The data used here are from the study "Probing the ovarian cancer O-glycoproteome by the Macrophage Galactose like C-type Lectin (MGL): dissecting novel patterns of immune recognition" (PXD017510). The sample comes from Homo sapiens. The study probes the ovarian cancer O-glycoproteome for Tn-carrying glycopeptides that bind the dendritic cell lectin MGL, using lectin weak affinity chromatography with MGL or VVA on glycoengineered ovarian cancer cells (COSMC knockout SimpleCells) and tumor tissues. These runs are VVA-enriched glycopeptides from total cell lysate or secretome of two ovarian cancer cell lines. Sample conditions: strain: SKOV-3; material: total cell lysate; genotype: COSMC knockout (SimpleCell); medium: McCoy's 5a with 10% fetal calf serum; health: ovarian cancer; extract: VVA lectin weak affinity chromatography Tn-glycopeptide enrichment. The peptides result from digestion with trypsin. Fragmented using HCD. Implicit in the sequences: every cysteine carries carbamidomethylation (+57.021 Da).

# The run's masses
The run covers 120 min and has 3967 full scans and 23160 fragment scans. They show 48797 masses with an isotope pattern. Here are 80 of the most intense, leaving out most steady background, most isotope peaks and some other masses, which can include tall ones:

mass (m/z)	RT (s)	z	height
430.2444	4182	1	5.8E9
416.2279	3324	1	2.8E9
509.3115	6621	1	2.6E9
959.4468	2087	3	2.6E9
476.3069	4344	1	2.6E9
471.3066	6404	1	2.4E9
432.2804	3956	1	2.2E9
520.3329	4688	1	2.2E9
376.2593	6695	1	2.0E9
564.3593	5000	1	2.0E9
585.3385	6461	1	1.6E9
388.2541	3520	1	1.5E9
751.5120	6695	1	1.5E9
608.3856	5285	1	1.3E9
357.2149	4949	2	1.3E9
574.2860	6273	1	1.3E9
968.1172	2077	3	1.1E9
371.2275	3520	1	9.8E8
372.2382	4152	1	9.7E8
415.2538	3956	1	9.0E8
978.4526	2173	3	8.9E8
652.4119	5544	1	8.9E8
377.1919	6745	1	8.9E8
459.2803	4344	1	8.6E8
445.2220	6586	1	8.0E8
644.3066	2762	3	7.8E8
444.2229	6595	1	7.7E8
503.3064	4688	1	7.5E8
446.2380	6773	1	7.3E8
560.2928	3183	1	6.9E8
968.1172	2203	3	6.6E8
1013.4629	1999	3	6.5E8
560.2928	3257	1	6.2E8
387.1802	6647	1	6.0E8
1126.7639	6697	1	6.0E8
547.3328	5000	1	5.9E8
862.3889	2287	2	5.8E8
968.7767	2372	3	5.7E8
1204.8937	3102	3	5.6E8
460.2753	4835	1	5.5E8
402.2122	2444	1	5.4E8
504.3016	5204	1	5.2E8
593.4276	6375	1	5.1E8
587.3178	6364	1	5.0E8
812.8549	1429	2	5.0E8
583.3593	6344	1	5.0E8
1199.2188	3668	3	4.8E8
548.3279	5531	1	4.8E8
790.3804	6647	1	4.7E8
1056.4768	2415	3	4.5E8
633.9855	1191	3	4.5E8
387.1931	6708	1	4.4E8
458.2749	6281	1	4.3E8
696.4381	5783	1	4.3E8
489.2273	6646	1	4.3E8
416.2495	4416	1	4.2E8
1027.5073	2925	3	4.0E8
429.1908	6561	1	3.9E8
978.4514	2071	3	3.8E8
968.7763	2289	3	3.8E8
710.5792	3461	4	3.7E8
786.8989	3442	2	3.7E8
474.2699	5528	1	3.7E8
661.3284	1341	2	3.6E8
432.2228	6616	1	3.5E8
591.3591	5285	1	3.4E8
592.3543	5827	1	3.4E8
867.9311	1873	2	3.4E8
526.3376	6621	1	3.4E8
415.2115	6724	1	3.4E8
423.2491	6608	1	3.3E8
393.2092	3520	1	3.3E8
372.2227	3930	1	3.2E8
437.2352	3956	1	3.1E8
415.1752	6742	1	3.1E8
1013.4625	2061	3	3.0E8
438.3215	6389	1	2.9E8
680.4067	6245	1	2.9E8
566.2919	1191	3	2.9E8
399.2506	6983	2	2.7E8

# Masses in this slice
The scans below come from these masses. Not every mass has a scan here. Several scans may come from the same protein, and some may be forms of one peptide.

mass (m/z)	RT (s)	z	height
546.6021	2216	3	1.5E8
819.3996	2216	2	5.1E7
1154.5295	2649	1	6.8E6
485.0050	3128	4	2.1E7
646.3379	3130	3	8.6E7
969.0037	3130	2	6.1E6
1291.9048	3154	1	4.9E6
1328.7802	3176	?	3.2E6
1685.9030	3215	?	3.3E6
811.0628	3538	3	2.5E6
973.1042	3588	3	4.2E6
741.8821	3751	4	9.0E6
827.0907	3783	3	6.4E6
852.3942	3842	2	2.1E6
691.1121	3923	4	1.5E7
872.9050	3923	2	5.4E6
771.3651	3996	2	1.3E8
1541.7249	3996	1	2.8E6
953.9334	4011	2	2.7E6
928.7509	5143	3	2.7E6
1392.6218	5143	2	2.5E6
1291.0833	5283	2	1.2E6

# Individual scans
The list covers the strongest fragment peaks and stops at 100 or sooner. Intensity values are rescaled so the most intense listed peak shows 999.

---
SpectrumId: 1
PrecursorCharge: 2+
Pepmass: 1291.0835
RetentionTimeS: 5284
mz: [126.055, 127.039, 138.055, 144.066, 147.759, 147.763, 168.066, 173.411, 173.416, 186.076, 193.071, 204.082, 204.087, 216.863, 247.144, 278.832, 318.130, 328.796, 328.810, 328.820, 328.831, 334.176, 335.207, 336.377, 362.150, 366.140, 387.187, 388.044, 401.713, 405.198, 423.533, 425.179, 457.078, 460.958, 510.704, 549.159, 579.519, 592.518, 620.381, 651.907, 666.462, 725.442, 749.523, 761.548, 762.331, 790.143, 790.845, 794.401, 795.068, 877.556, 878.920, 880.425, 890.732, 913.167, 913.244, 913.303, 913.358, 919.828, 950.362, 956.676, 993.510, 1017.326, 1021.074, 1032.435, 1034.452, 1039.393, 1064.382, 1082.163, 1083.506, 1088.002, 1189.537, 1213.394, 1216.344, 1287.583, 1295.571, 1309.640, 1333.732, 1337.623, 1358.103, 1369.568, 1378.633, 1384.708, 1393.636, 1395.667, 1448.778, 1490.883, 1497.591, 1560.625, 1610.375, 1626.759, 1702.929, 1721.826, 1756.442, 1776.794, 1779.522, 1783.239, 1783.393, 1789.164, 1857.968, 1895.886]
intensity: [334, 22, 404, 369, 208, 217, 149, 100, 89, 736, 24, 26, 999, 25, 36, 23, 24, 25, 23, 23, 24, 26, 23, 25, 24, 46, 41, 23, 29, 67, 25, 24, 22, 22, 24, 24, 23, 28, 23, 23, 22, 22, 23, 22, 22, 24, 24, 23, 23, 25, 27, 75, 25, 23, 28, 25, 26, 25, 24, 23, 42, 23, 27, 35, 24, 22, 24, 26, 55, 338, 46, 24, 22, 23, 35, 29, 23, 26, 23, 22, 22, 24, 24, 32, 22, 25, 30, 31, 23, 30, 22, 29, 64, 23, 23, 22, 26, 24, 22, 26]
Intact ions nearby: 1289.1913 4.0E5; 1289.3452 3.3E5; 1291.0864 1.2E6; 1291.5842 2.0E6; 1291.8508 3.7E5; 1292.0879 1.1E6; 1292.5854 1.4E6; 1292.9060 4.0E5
Likeliest peptide: FVSET[+203.0794]DT[+203.0794]SEWISSTTVEEK [0.30]
Ion assignments: 247.144: b2 | 334.176: b3 | 387.187: y3-H2O | 405.198: y3 | 880.425: y8 | 993.510: y9 | 1378.633: y12-NH3 | 1395.667: y12

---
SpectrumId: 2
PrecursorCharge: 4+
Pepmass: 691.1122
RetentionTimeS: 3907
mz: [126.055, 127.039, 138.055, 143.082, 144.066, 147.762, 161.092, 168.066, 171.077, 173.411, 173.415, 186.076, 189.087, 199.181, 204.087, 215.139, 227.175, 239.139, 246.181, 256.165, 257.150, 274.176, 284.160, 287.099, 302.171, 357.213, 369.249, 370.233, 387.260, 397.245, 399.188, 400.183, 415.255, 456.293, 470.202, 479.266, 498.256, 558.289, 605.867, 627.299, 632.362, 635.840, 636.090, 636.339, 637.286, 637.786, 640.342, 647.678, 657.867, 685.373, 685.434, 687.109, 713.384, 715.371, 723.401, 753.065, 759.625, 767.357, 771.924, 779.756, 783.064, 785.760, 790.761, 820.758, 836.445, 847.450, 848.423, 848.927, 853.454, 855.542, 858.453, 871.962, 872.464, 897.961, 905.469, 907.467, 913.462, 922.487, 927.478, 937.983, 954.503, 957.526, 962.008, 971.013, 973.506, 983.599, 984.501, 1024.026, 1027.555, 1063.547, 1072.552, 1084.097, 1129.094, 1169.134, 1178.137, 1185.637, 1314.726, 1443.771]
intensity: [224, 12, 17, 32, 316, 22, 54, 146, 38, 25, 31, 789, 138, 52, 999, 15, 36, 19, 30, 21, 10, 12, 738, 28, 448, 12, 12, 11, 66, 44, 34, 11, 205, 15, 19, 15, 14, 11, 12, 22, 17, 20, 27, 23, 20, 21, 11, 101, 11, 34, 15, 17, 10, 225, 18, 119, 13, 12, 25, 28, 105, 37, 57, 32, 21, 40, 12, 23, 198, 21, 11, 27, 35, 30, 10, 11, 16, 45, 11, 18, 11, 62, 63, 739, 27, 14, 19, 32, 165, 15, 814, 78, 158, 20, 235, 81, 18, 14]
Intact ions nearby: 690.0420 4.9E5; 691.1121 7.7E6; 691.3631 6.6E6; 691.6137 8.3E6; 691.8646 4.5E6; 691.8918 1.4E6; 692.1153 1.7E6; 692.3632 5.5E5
Likeliest peptide: STILPT[+203.0794]AEVEGT[+203.0794]KAPVEKEEVK [0.80]; or S[+203.0794]T[+203.0794]ILPTAEVEGTKAPVEKEEVK [0.05]
Ion assignments, taking the likeliest candidate: 161.092: a2 | 171.077: b2-H2O | 189.087: b2 | 246.181: y2 | 274.176: a3 | 284.160: b3-H2O | 302.171: b3 | 357.213: y3-H2O | 387.260: a4 | 397.245: b4-H2O | 415.255: b4 | 479.266: y8++ | 632.362: y5 | 783.064: y18+++ | 820.758: y19+++ | 858.453: y20+++ | 937.983: y15++ | 957.526: y8 | 973.506: y16++

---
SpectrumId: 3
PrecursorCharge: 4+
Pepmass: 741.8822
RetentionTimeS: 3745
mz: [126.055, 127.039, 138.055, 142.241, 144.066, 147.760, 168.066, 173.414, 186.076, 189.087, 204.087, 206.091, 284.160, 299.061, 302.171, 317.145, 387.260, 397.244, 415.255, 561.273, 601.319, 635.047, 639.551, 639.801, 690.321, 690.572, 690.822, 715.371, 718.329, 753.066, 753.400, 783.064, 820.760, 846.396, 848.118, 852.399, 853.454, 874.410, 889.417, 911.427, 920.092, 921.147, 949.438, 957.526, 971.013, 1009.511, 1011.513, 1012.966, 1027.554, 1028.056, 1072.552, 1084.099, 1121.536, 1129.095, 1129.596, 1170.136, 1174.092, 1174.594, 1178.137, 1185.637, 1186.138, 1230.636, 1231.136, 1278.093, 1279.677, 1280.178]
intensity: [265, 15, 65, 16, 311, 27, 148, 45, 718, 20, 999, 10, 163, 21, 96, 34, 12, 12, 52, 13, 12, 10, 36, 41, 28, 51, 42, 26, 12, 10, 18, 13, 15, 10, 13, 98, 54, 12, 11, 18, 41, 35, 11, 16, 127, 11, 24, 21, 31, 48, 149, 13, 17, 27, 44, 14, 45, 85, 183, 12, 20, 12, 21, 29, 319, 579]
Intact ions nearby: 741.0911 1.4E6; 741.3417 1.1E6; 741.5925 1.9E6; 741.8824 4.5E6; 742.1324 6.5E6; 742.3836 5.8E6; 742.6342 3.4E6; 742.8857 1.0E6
Likeliest peptide: not identified

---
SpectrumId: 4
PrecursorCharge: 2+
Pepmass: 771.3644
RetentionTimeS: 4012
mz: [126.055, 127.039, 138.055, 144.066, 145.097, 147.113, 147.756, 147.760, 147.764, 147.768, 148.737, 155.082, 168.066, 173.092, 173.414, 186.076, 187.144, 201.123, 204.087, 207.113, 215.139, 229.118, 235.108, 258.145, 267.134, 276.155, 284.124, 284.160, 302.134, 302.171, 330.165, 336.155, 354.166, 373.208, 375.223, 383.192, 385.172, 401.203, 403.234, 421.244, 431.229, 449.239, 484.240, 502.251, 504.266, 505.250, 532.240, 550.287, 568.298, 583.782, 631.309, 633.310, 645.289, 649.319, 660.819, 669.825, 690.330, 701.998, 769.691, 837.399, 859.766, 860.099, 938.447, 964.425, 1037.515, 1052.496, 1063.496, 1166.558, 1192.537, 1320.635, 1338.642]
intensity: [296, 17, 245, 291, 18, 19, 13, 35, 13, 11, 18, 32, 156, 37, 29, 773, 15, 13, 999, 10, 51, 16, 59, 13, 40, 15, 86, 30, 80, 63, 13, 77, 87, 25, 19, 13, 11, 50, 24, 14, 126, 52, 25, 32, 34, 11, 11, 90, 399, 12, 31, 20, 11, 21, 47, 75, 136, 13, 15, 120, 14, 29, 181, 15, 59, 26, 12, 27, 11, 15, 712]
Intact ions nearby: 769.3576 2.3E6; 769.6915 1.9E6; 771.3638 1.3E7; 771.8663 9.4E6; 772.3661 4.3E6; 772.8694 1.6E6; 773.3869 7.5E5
Likeliest peptide: ATEVTFGEEVEK with O-linked sugar of composition HexNAc1 (+203.079 Da) (unlocalised) [0.90]
Ion assignments: 138.055: ox HexNAc fragment | 144.066: ox HexNAc fragment | 145.097: a2 | 147.113: y1 | 155.082: b2-H2O | 168.066: ox HexNAc-2H2O | 173.092: b2 | 186.076: ox HexNAc-H2O | 201.123: int VT | 204.087: ox HexNAc | 229.118: int EV | 258.145: y2-H2O | 276.155: y2 | 284.124: b3-H2O | 302.134: b3 | 330.165: int TEV | 373.208: a4 | 375.223: y3 | 383.192: b4-H2O | 401.203: b4 | 484.240: b5-H2O | 502.251: b5 | 504.266: y4 | 583.782: y10++ | 631.309: b6-H2O | 633.310: y5 | 649.319: b6 | 669.825: Y0++ | 690.330: y6 | 837.399: y7 | 938.447: y8 | 964.425: b9 | 1037.515: y9 | 1063.496: b10 | 1166.558: y10 | 1192.537: b11 | 1338.642: Y0

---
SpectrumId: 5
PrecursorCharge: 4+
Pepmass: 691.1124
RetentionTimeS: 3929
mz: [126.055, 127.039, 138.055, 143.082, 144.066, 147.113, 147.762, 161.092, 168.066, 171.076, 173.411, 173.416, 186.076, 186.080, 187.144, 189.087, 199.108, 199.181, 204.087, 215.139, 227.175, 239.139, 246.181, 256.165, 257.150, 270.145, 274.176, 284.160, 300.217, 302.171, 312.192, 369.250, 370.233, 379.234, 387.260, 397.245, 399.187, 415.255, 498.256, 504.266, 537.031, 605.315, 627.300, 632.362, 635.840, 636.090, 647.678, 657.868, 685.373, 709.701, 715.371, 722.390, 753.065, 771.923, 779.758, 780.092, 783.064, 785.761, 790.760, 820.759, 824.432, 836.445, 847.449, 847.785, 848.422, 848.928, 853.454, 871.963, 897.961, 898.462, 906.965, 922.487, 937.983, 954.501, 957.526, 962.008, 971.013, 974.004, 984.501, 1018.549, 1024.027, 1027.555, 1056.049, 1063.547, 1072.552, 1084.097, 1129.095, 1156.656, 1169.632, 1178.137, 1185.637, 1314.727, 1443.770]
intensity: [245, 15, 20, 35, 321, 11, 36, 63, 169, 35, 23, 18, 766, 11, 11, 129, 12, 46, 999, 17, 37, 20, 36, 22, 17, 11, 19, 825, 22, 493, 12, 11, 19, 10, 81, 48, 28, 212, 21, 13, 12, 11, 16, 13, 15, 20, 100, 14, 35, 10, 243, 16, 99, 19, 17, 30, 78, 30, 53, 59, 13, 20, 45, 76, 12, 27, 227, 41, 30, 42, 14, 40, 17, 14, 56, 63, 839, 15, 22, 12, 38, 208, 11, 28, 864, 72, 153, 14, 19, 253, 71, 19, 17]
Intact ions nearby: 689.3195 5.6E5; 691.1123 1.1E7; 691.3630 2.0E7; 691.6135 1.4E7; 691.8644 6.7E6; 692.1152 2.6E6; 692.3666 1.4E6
Likeliest peptide: S[+203.0794]T[+203.0794]ILPTAEVEGTKAPVEKEEVK [0.40]; or ST[+203.0794]ILPT[+203.0794]AEVEGTKAPVEKEEVK [0.25]; or S[+203.0794]TILPT[+203.0794]AEVEGTKAPVEKEEVK [0.15]; or STILPT[+203.0794]AEVEGT[+203.0794]KAPVEKEEVK [0.05]
Ion assignments, taking the likeliest candidate: 147.113: y1 | 246.181: y2 | 270.145: int PTA | 312.192: int LPT | 399.187: int PTAE | 498.256: int PTAEV | 504.266: y4 | 627.300: int PTAEVE | 632.362: y5 | 647.678: y18+++ | 657.868: y12++ | 685.373: y19+++ | 722.390: y13++ | 771.923: y14++ | 836.445: y15++ | 871.963: y16++ | 922.487: y17++ | 957.526: y8 | 962.008: y18-H2O++ | 971.013: y18++ | 1018.549: y19-H2O++ | 1027.555: y19++ | 1084.097: y20++ | 1156.656: y10 | 1314.727: y12 | 1443.770: y13

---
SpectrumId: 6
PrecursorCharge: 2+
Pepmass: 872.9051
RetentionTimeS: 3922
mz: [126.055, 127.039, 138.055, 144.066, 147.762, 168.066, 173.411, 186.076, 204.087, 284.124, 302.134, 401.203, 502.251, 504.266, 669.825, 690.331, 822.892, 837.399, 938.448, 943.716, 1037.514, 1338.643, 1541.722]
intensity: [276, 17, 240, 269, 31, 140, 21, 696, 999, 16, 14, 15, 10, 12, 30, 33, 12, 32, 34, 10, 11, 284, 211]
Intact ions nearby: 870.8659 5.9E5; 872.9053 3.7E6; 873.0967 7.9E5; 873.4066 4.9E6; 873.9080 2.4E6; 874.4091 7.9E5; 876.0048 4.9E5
Likeliest peptide: ATEVTFGEEVEK with O-linked sugar of composition HexNAc2 (+406.159 Da); the site is not settled [0.90]
Ion assignments: 138.055: ox HexNAc fragment | 144.066: ox HexNAc fragment | 168.066: ox HexNAc-2H2O | 186.076: ox HexNAc-H2O | 204.087: ox HexNAc | 284.124: b3-H2O | 302.134: b3 | 401.203: b4 | 502.251: b5 | 504.266: y4 | 669.825: Y0++ | 690.331: y6 | 837.399: y7 | 938.448: y8 | 1037.514: y9 | 1338.643: Y0 | 1541.722: Y1

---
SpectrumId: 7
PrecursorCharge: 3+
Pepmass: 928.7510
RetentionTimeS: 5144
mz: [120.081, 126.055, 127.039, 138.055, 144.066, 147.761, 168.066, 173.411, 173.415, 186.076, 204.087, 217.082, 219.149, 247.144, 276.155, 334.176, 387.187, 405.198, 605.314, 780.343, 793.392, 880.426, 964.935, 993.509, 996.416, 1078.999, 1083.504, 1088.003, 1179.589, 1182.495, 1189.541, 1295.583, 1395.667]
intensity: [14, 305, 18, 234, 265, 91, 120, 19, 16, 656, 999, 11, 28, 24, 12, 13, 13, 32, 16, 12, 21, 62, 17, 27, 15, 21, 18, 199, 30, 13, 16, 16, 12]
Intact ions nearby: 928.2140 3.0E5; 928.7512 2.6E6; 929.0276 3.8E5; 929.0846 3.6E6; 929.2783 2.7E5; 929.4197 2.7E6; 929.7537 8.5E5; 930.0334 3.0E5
Likeliest peptide: FVSETDTSEWISSTTVEEK with O-linked sugar of composition HexNAc3 (+609.238 Da); the site is not settled [0.90]
Ion assignments: 120.081: imm(F) | 138.055: ox HexNAc fragment | 144.066: ox HexNAc fragment | 168.066: ox HexNAc-2H2O | 186.076: ox HexNAc-H2O | 204.087: ox HexNAc | 217.082: int SE | 219.149: a2 | 247.144: b2 | 276.155: y2 | 334.176: b3 | 387.187: y3-H2O | 405.198: y3 | 605.314: y5 | 780.343: b7 | 793.392: y7 | 880.426: y8 | 964.935: y17++ | 993.509: y9 | 996.416: b9 | 1088.003: Y0++ | 1179.589: y10 | 1182.495: b10 | 1189.541: Y1++ | 1295.583: b11 | 1395.667: y12

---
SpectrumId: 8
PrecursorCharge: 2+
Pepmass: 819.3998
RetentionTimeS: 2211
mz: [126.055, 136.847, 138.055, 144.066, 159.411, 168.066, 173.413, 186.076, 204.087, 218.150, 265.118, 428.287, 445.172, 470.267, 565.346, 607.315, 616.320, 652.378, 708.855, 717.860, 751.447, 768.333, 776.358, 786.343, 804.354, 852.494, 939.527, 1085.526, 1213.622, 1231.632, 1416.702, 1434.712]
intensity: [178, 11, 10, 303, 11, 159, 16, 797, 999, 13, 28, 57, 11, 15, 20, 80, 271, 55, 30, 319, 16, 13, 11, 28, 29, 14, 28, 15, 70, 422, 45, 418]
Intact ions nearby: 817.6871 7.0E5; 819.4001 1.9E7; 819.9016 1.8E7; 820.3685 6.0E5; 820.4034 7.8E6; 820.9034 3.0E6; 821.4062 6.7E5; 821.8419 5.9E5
Likeliest peptide: EYS[+203.0794]T[+203.0794]VSHPIAK [0.40]
Ion assignments: 218.150: y2 | 265.118: a2 | 428.287: y4 | 565.346: y5 | 652.378: y6 | 751.447: y7

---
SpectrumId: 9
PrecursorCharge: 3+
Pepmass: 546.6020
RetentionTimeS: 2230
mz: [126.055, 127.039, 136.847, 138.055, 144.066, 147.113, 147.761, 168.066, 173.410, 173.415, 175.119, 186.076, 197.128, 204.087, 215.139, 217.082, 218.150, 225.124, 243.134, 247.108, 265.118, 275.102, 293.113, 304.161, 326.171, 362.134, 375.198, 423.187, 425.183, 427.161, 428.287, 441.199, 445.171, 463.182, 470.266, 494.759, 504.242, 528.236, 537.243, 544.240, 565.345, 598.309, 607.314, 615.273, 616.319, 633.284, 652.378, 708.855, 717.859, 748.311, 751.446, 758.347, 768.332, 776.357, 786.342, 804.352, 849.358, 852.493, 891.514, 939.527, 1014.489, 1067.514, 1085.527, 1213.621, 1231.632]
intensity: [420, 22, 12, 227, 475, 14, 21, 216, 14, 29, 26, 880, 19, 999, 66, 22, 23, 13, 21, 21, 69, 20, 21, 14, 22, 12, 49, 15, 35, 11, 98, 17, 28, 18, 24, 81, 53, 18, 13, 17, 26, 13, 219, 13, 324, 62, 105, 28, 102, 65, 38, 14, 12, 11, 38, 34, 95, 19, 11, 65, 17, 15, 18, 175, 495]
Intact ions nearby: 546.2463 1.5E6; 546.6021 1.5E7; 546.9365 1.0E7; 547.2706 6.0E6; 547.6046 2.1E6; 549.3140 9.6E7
Likeliest peptide: EYSTVSHPIAK with O-linked sugar of composition HexNAc2 (+406.159 Da) (unlocalised) [0.90]
Ion assignments: 138.055: ox HexNAc fragment | 144.066: ox HexNAc fragment | 147.113: y1 | 168.066: ox HexNAc-2H2O | 186.076: ox HexNAc-H2O | 204.087: ox HexNAc | 218.150: y2 | 265.118: a2 | 275.102: b2-H2O | 293.113: b2 | 362.134: b3-H2O | 428.287: y4 | 463.182: b4-H2O | 470.266: y9++ | 565.345: y5 | 616.319: Y0++ | 652.378: y6 | 717.859: Y1++ | 751.446: y7 | 776.357: a7 | 786.342: b7-H2O | 804.352: b7 | 852.493: y8 | 939.527: y9 | 1014.489: b9 | 1067.514: b10-H2O | 1085.527: b10 | 1231.632: Y0

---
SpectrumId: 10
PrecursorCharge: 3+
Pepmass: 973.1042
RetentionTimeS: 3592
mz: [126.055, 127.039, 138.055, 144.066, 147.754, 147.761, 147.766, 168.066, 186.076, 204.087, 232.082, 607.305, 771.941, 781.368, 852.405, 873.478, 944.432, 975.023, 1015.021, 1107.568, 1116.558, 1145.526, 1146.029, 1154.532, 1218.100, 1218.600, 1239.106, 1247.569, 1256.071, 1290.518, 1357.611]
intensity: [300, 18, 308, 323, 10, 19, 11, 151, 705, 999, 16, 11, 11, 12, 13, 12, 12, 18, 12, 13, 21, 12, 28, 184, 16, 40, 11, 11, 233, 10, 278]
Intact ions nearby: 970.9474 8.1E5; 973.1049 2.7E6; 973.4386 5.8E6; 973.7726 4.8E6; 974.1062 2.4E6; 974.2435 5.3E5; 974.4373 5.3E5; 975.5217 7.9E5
Likeliest peptide: unknown

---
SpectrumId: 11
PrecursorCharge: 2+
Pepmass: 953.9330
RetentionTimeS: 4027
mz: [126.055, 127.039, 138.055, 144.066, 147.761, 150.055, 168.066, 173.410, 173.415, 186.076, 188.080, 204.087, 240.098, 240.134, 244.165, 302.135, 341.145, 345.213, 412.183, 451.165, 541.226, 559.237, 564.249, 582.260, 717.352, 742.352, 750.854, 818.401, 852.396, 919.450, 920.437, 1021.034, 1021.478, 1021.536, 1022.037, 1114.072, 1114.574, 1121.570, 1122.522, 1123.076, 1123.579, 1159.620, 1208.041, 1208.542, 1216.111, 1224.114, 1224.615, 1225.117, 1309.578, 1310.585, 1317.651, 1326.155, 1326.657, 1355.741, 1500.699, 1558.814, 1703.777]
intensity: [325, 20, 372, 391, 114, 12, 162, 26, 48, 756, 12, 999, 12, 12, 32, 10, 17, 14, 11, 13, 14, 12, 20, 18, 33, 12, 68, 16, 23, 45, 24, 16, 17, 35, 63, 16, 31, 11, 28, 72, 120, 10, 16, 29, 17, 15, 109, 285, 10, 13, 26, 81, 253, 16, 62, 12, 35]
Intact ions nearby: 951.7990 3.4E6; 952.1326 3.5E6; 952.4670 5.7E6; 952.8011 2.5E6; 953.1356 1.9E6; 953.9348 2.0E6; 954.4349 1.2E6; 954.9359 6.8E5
Likeliest peptide: no peptide assigned

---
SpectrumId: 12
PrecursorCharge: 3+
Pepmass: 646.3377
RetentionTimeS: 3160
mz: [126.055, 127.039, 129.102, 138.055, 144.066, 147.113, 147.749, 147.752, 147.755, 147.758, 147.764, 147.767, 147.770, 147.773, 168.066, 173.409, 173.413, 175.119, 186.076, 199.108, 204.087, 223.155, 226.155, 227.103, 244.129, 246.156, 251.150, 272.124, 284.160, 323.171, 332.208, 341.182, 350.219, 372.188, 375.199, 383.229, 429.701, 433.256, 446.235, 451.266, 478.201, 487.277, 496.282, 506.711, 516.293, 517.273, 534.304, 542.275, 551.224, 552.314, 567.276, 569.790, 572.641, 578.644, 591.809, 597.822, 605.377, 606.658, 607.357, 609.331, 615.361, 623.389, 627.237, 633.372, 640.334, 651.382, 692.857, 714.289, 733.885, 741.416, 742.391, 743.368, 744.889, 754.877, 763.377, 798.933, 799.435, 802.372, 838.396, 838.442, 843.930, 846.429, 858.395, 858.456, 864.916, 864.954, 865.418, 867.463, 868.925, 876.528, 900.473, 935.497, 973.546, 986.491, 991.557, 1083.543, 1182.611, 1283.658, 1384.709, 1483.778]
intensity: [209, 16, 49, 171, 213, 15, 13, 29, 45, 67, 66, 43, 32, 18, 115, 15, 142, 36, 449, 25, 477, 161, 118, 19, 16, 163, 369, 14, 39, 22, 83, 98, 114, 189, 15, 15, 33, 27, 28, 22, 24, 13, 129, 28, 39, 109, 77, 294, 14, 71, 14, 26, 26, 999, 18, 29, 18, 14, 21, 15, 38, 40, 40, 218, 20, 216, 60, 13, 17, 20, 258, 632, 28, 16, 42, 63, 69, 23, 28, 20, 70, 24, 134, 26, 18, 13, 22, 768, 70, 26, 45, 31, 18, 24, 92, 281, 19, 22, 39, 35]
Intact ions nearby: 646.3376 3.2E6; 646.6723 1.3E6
Likeliest peptide: HLVTTVPKDPEAAEAR + O-linked sugar of composition HexNAc1 (+203.079 Da) (site open) [0.90]
Ion assignments: 138.055: ox HexNAc fragment | 144.066: ox HexNAc fragment | 168.066: ox HexNAc-2H2O | 175.119: y1 | 186.076: ox HexNAc-H2O | 199.108: int PE-CO | 204.087: ox HexNAc | 223.155: a2 | 226.155: int PK | 227.103: int PE | 244.129: int KD | 246.156: y2 | 251.150: b2 | 272.124: int EAA | 332.208: b3-H2O | 341.182: int PKD | 350.219: b3 | 372.188: y7++ | 375.199: y3 | 429.701: y8++ | 433.256: b4-H2O | 446.235: y4 | 451.266: b4 | 487.277: b9-H2O++ | 496.282: b9++ | 517.273: y5 | 534.304: b5-H2O | 542.275: y10++ | 552.314: b5 | 567.276: int PKDPE | 578.644: Y0+++ | 591.809: y11++ | 609.331: b11++ | 623.389: a6 | 633.372: b6-H2O | 651.382: b6 | 692.857: y13++ | 733.885: y14-NH3++ | 742.391: y14++ | 743.368: y7 | 744.889: b14++ | 798.933: y15++ | 799.435: y15++ 13C | 858.395: y8 | 867.463: Y0++ | 876.528: b8 | 973.546: b9-H2O | 986.491: y9 | 991.557: b9 | 1083.543: y10 | 1182.611: y11 | 1283.658: y12 | 1384.709: y13 | 1483.778: y14

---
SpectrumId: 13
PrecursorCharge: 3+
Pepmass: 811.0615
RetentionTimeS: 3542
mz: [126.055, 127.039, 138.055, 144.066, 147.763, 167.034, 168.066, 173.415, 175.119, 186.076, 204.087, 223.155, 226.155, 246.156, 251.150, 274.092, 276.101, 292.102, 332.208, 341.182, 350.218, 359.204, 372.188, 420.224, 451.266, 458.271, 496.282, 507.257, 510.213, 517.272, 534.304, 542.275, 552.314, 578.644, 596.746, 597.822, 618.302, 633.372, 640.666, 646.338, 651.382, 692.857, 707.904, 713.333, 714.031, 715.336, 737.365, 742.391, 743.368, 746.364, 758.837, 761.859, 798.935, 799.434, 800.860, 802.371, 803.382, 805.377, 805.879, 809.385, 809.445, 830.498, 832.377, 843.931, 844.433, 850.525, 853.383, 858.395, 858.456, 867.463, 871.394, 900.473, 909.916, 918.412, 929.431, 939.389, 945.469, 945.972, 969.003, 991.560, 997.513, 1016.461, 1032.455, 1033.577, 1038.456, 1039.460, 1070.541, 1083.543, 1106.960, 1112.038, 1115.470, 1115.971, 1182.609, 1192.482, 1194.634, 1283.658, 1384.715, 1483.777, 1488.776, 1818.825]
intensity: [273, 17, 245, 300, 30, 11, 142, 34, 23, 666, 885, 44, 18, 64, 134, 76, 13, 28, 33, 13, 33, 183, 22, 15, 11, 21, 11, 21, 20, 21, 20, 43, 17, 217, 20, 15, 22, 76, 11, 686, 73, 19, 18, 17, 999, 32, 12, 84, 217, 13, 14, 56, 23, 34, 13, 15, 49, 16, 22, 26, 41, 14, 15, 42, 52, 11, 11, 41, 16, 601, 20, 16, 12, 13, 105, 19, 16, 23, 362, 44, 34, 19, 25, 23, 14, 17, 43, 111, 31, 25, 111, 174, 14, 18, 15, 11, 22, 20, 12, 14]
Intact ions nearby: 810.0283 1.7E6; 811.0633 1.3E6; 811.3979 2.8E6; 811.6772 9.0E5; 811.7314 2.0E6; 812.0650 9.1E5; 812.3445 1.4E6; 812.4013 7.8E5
Likeliest peptide: HLVTTVPKDPEAAEAR + O-linked sugar of composition HexNAc2NeuAc1 (+697.254 Da) (site open) [0.90]
Ion assignments: 138.055: ox HexNAc fragment | 144.066: ox HexNAc fragment | 168.066: ox HexNAc-2H2O | 175.119: y1 | 186.076: ox HexNAc-H2O | 204.087: ox HexNAc | 223.155: a2 | 226.155: int PK | 246.156: y2 | 251.150: b2 | 274.092: ox NeuAc-H2O | 292.102: ox NeuAc | 332.208: b3-H2O | 341.182: int PKD | 350.218: b3 | 372.188: y7++ | 451.266: b4 | 496.282: b9++ | 517.272: y5 | 534.304: b5-H2O | 542.275: y10++ | 552.314: b5 | 578.644: Y0+++ | 633.372: b6-H2O | 646.338: Y1+++ | 651.382: b6 | 692.857: y13++ | 742.391: y14++ | 743.368: y7 | 798.935: y15++ | 799.434: y15++ 13C | 858.395: y8 | 867.463: Y0++ | 969.003: Y1++ | 991.560: b9 | 1083.543: y10 | 1182.609: y11 | 1283.658: y12 | 1384.715: y13 | 1483.777: y14 | 1488.776: b14

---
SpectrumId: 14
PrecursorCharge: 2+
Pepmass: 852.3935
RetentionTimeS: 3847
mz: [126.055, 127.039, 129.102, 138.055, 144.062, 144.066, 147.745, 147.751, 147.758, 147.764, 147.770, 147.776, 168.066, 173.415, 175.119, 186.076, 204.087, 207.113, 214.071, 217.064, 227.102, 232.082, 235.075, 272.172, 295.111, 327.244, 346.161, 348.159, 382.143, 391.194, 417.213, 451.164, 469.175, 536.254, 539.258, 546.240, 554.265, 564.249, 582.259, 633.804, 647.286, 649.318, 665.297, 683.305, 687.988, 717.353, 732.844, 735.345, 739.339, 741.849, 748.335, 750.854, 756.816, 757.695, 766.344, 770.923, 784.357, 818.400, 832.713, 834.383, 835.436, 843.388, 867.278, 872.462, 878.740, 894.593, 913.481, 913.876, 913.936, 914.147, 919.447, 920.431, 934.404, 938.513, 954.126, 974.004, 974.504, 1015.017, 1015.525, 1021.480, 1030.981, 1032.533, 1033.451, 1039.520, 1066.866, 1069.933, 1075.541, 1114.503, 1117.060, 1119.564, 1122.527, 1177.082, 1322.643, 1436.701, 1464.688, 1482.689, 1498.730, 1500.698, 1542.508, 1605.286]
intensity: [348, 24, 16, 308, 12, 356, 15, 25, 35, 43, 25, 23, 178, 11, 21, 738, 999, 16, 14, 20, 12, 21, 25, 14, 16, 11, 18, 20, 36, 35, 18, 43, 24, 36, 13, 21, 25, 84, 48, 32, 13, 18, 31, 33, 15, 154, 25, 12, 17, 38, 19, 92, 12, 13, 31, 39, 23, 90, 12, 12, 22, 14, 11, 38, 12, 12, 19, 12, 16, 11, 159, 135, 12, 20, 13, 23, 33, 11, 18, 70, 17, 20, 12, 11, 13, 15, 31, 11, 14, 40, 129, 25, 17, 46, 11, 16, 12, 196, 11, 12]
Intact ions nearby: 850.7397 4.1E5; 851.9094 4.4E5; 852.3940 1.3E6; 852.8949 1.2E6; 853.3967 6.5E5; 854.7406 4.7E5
Likeliest peptide: SFM[+15.9949]SLTTPTQSER and O-linked sugar of composition HexNAc1 (+203.079 Da), position not fixed by the fragments [0.90]
Ion assignments: 138.055: ox HexNAc fragment | 144.066: ox HexNAc fragment | 168.066: ox HexNAc-2H2O | 175.119: y1 | 186.076: ox HexNAc-H2O | 204.087: ox HexNAc | 207.113: a2 | 217.064: int M[+15.9949]S-H2O | 235.075: int M[+15.9949]S | 295.111: int FM[+15.9949] | 348.159: int M[+15.9949]SL | 382.143: b3 | 391.194: y3 | 451.164: b4-H2O | 469.175: b4 | 554.265: a5 | 564.249: b5-H2O | 582.259: b5 | 633.804: y11++ | 665.297: b6-H2O | 683.305: b6 | 717.353: y6 | 750.854: Y0++ | 766.344: b7-H2O | 784.357: b7 | 818.400: y7 | 919.447: y8 | 1032.533: y9 | 1119.564: y10 | 1500.698: Y0

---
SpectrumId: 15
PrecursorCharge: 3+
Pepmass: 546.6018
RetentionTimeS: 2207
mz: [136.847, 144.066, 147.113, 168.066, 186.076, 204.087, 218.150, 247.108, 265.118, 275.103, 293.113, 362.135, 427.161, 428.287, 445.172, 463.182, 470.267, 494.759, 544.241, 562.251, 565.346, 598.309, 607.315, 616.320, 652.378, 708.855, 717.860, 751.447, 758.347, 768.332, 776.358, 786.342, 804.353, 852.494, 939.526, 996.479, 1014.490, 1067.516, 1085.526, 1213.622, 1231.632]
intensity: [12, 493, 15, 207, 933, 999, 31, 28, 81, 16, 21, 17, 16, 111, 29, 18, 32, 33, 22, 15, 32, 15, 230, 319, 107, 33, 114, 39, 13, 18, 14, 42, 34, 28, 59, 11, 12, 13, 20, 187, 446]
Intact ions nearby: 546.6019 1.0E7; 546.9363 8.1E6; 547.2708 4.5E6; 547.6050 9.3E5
Likeliest peptide: EYS[+203.0794]T[+203.0794]VSHPIAK [0.40]
Ion assignments: 147.113: y1 | 218.150: y2 | 265.118: a2 | 275.103: b2-H2O | 293.113: b2 | 428.287: y4 | 565.346: y5 | 652.378: y6 | 751.447: y7

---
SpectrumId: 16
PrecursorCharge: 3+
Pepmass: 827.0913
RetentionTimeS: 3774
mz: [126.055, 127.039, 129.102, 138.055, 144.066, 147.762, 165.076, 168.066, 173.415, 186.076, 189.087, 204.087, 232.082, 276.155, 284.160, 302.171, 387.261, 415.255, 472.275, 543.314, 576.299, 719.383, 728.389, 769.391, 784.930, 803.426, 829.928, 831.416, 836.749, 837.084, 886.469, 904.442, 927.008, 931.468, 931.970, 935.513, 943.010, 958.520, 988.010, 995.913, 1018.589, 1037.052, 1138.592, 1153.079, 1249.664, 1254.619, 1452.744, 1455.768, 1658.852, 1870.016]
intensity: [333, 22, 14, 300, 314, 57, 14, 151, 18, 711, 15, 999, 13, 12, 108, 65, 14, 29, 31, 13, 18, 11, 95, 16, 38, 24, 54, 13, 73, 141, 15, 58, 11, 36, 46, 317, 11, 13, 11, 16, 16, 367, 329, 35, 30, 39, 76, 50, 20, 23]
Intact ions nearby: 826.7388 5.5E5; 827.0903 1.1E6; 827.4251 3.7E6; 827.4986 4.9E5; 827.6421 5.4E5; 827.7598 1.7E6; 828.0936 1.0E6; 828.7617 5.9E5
Likeliest peptide: STILPTAEVEGTKAPVEK with O-linked sugar of composition HexNAc3 (+609.238 Da); the site is not settled [0.90]
Ion assignments: 129.102: y1-H2O | 138.055: ox HexNAc fragment | 144.066: ox HexNAc fragment | 168.066: ox HexNAc-2H2O | 186.076: ox HexNAc-H2O | 189.087: b2 | 204.087: ox HexNAc | 276.155: y2 | 284.160: b3-H2O | 302.171: b3 | 387.261: a4 | 415.255: b4 | 472.275: y4 | 543.314: y5 | 719.383: y14-H2O++ | 728.389: y14++ | 784.930: y15++ | 935.513: Y0++ | 958.520: y9 | 1037.052: Y1++ | 1455.768: y14 | 1870.016: Y0

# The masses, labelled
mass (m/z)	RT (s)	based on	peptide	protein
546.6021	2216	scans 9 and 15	EYSTVSHPIAK plus O-linked sugar of composition HexNAc2 (+406.159 Da), site not determined	VCAN
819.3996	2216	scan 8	EYS[+203.0794]T[+203.0794]VSHPIAK (only a guess)	VCAN, if the peptide is right
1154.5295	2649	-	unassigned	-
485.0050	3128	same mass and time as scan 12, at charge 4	HLVTTVPKDPEAAEAR and O-linked sugar of composition HexNAc1 (+203.079 Da), position not fixed by the fragments	VCAN
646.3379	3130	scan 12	HLVTTVPKDPEAAEAR + O-linked sugar of composition HexNAc1 (+203.079 Da) (site open)	VCAN
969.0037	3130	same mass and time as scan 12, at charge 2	HLVTTVPKDPEAAEAR with O-linked sugar of composition HexNAc1 (+203.079 Da); the site is not settled	VCAN
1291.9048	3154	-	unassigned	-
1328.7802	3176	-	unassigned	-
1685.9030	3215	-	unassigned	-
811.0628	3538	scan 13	HLVTTVPKDPEAAEAR plus O-linked sugar of composition HexNAc2NeuAc1 (+697.254 Da), site not determined	VCAN
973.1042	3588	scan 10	unassigned	-
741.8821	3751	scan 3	unassigned	-
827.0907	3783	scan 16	STILPTAEVEGTKAPVEK, carrying O-linked sugar of composition HexNAc3 (+609.238 Da) at an undetermined site	VCAN
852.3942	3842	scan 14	SFM[+15.9949]SLTTPTQSER with O-linked sugar of composition HexNAc1 (+203.079 Da); the site is not settled	VCAN
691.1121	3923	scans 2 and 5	STILPT[+203.0794]AEVEGT[+203.0794]KAPVEKEEVK (site uncertain)	VCAN
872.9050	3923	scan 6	ATEVTFGEEVEK with O-linked sugar of composition HexNAc2 (+406.159 Da) (unlocalised)	VCAN
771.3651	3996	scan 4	ATEVTFGEEVEK, carrying O-linked sugar of composition HexNAc1 (+203.079 Da) at an undetermined site	VCAN
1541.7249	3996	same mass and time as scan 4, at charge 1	ATEVTFGEEVEK with O-linked sugar of composition HexNAc1 (+203.079 Da) (unlocalised)	VCAN
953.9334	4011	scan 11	unassigned	-
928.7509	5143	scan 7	FVSETDTSEWISSTTVEEK with O-linked sugar of composition HexNAc3 (+609.238 Da) (unlocalised)	VCAN
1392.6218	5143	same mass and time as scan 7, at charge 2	FVSETDTSEWISSTTVEEK with O-linked sugar of composition HexNAc3 (+609.238 Da); the site is not settled	VCAN
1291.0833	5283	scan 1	FVSET[+203.0794]DT[+203.0794]SEWISSTTVEEK (only a guess)	VCAN, if the peptide is right

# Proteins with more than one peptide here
- Scans 2, 4, 5, 6, 7, 9, 12, 13, 14 and 16: 7 peptides of Versican core protein (VCAN, P13611). These scans cover residues 1415-1430, 1565-1576, 1705-1723, 1772-1784, 1940-1950 and 2058-2079 of its 3396 residues. Scans 1, 8 and 15 may belong here too.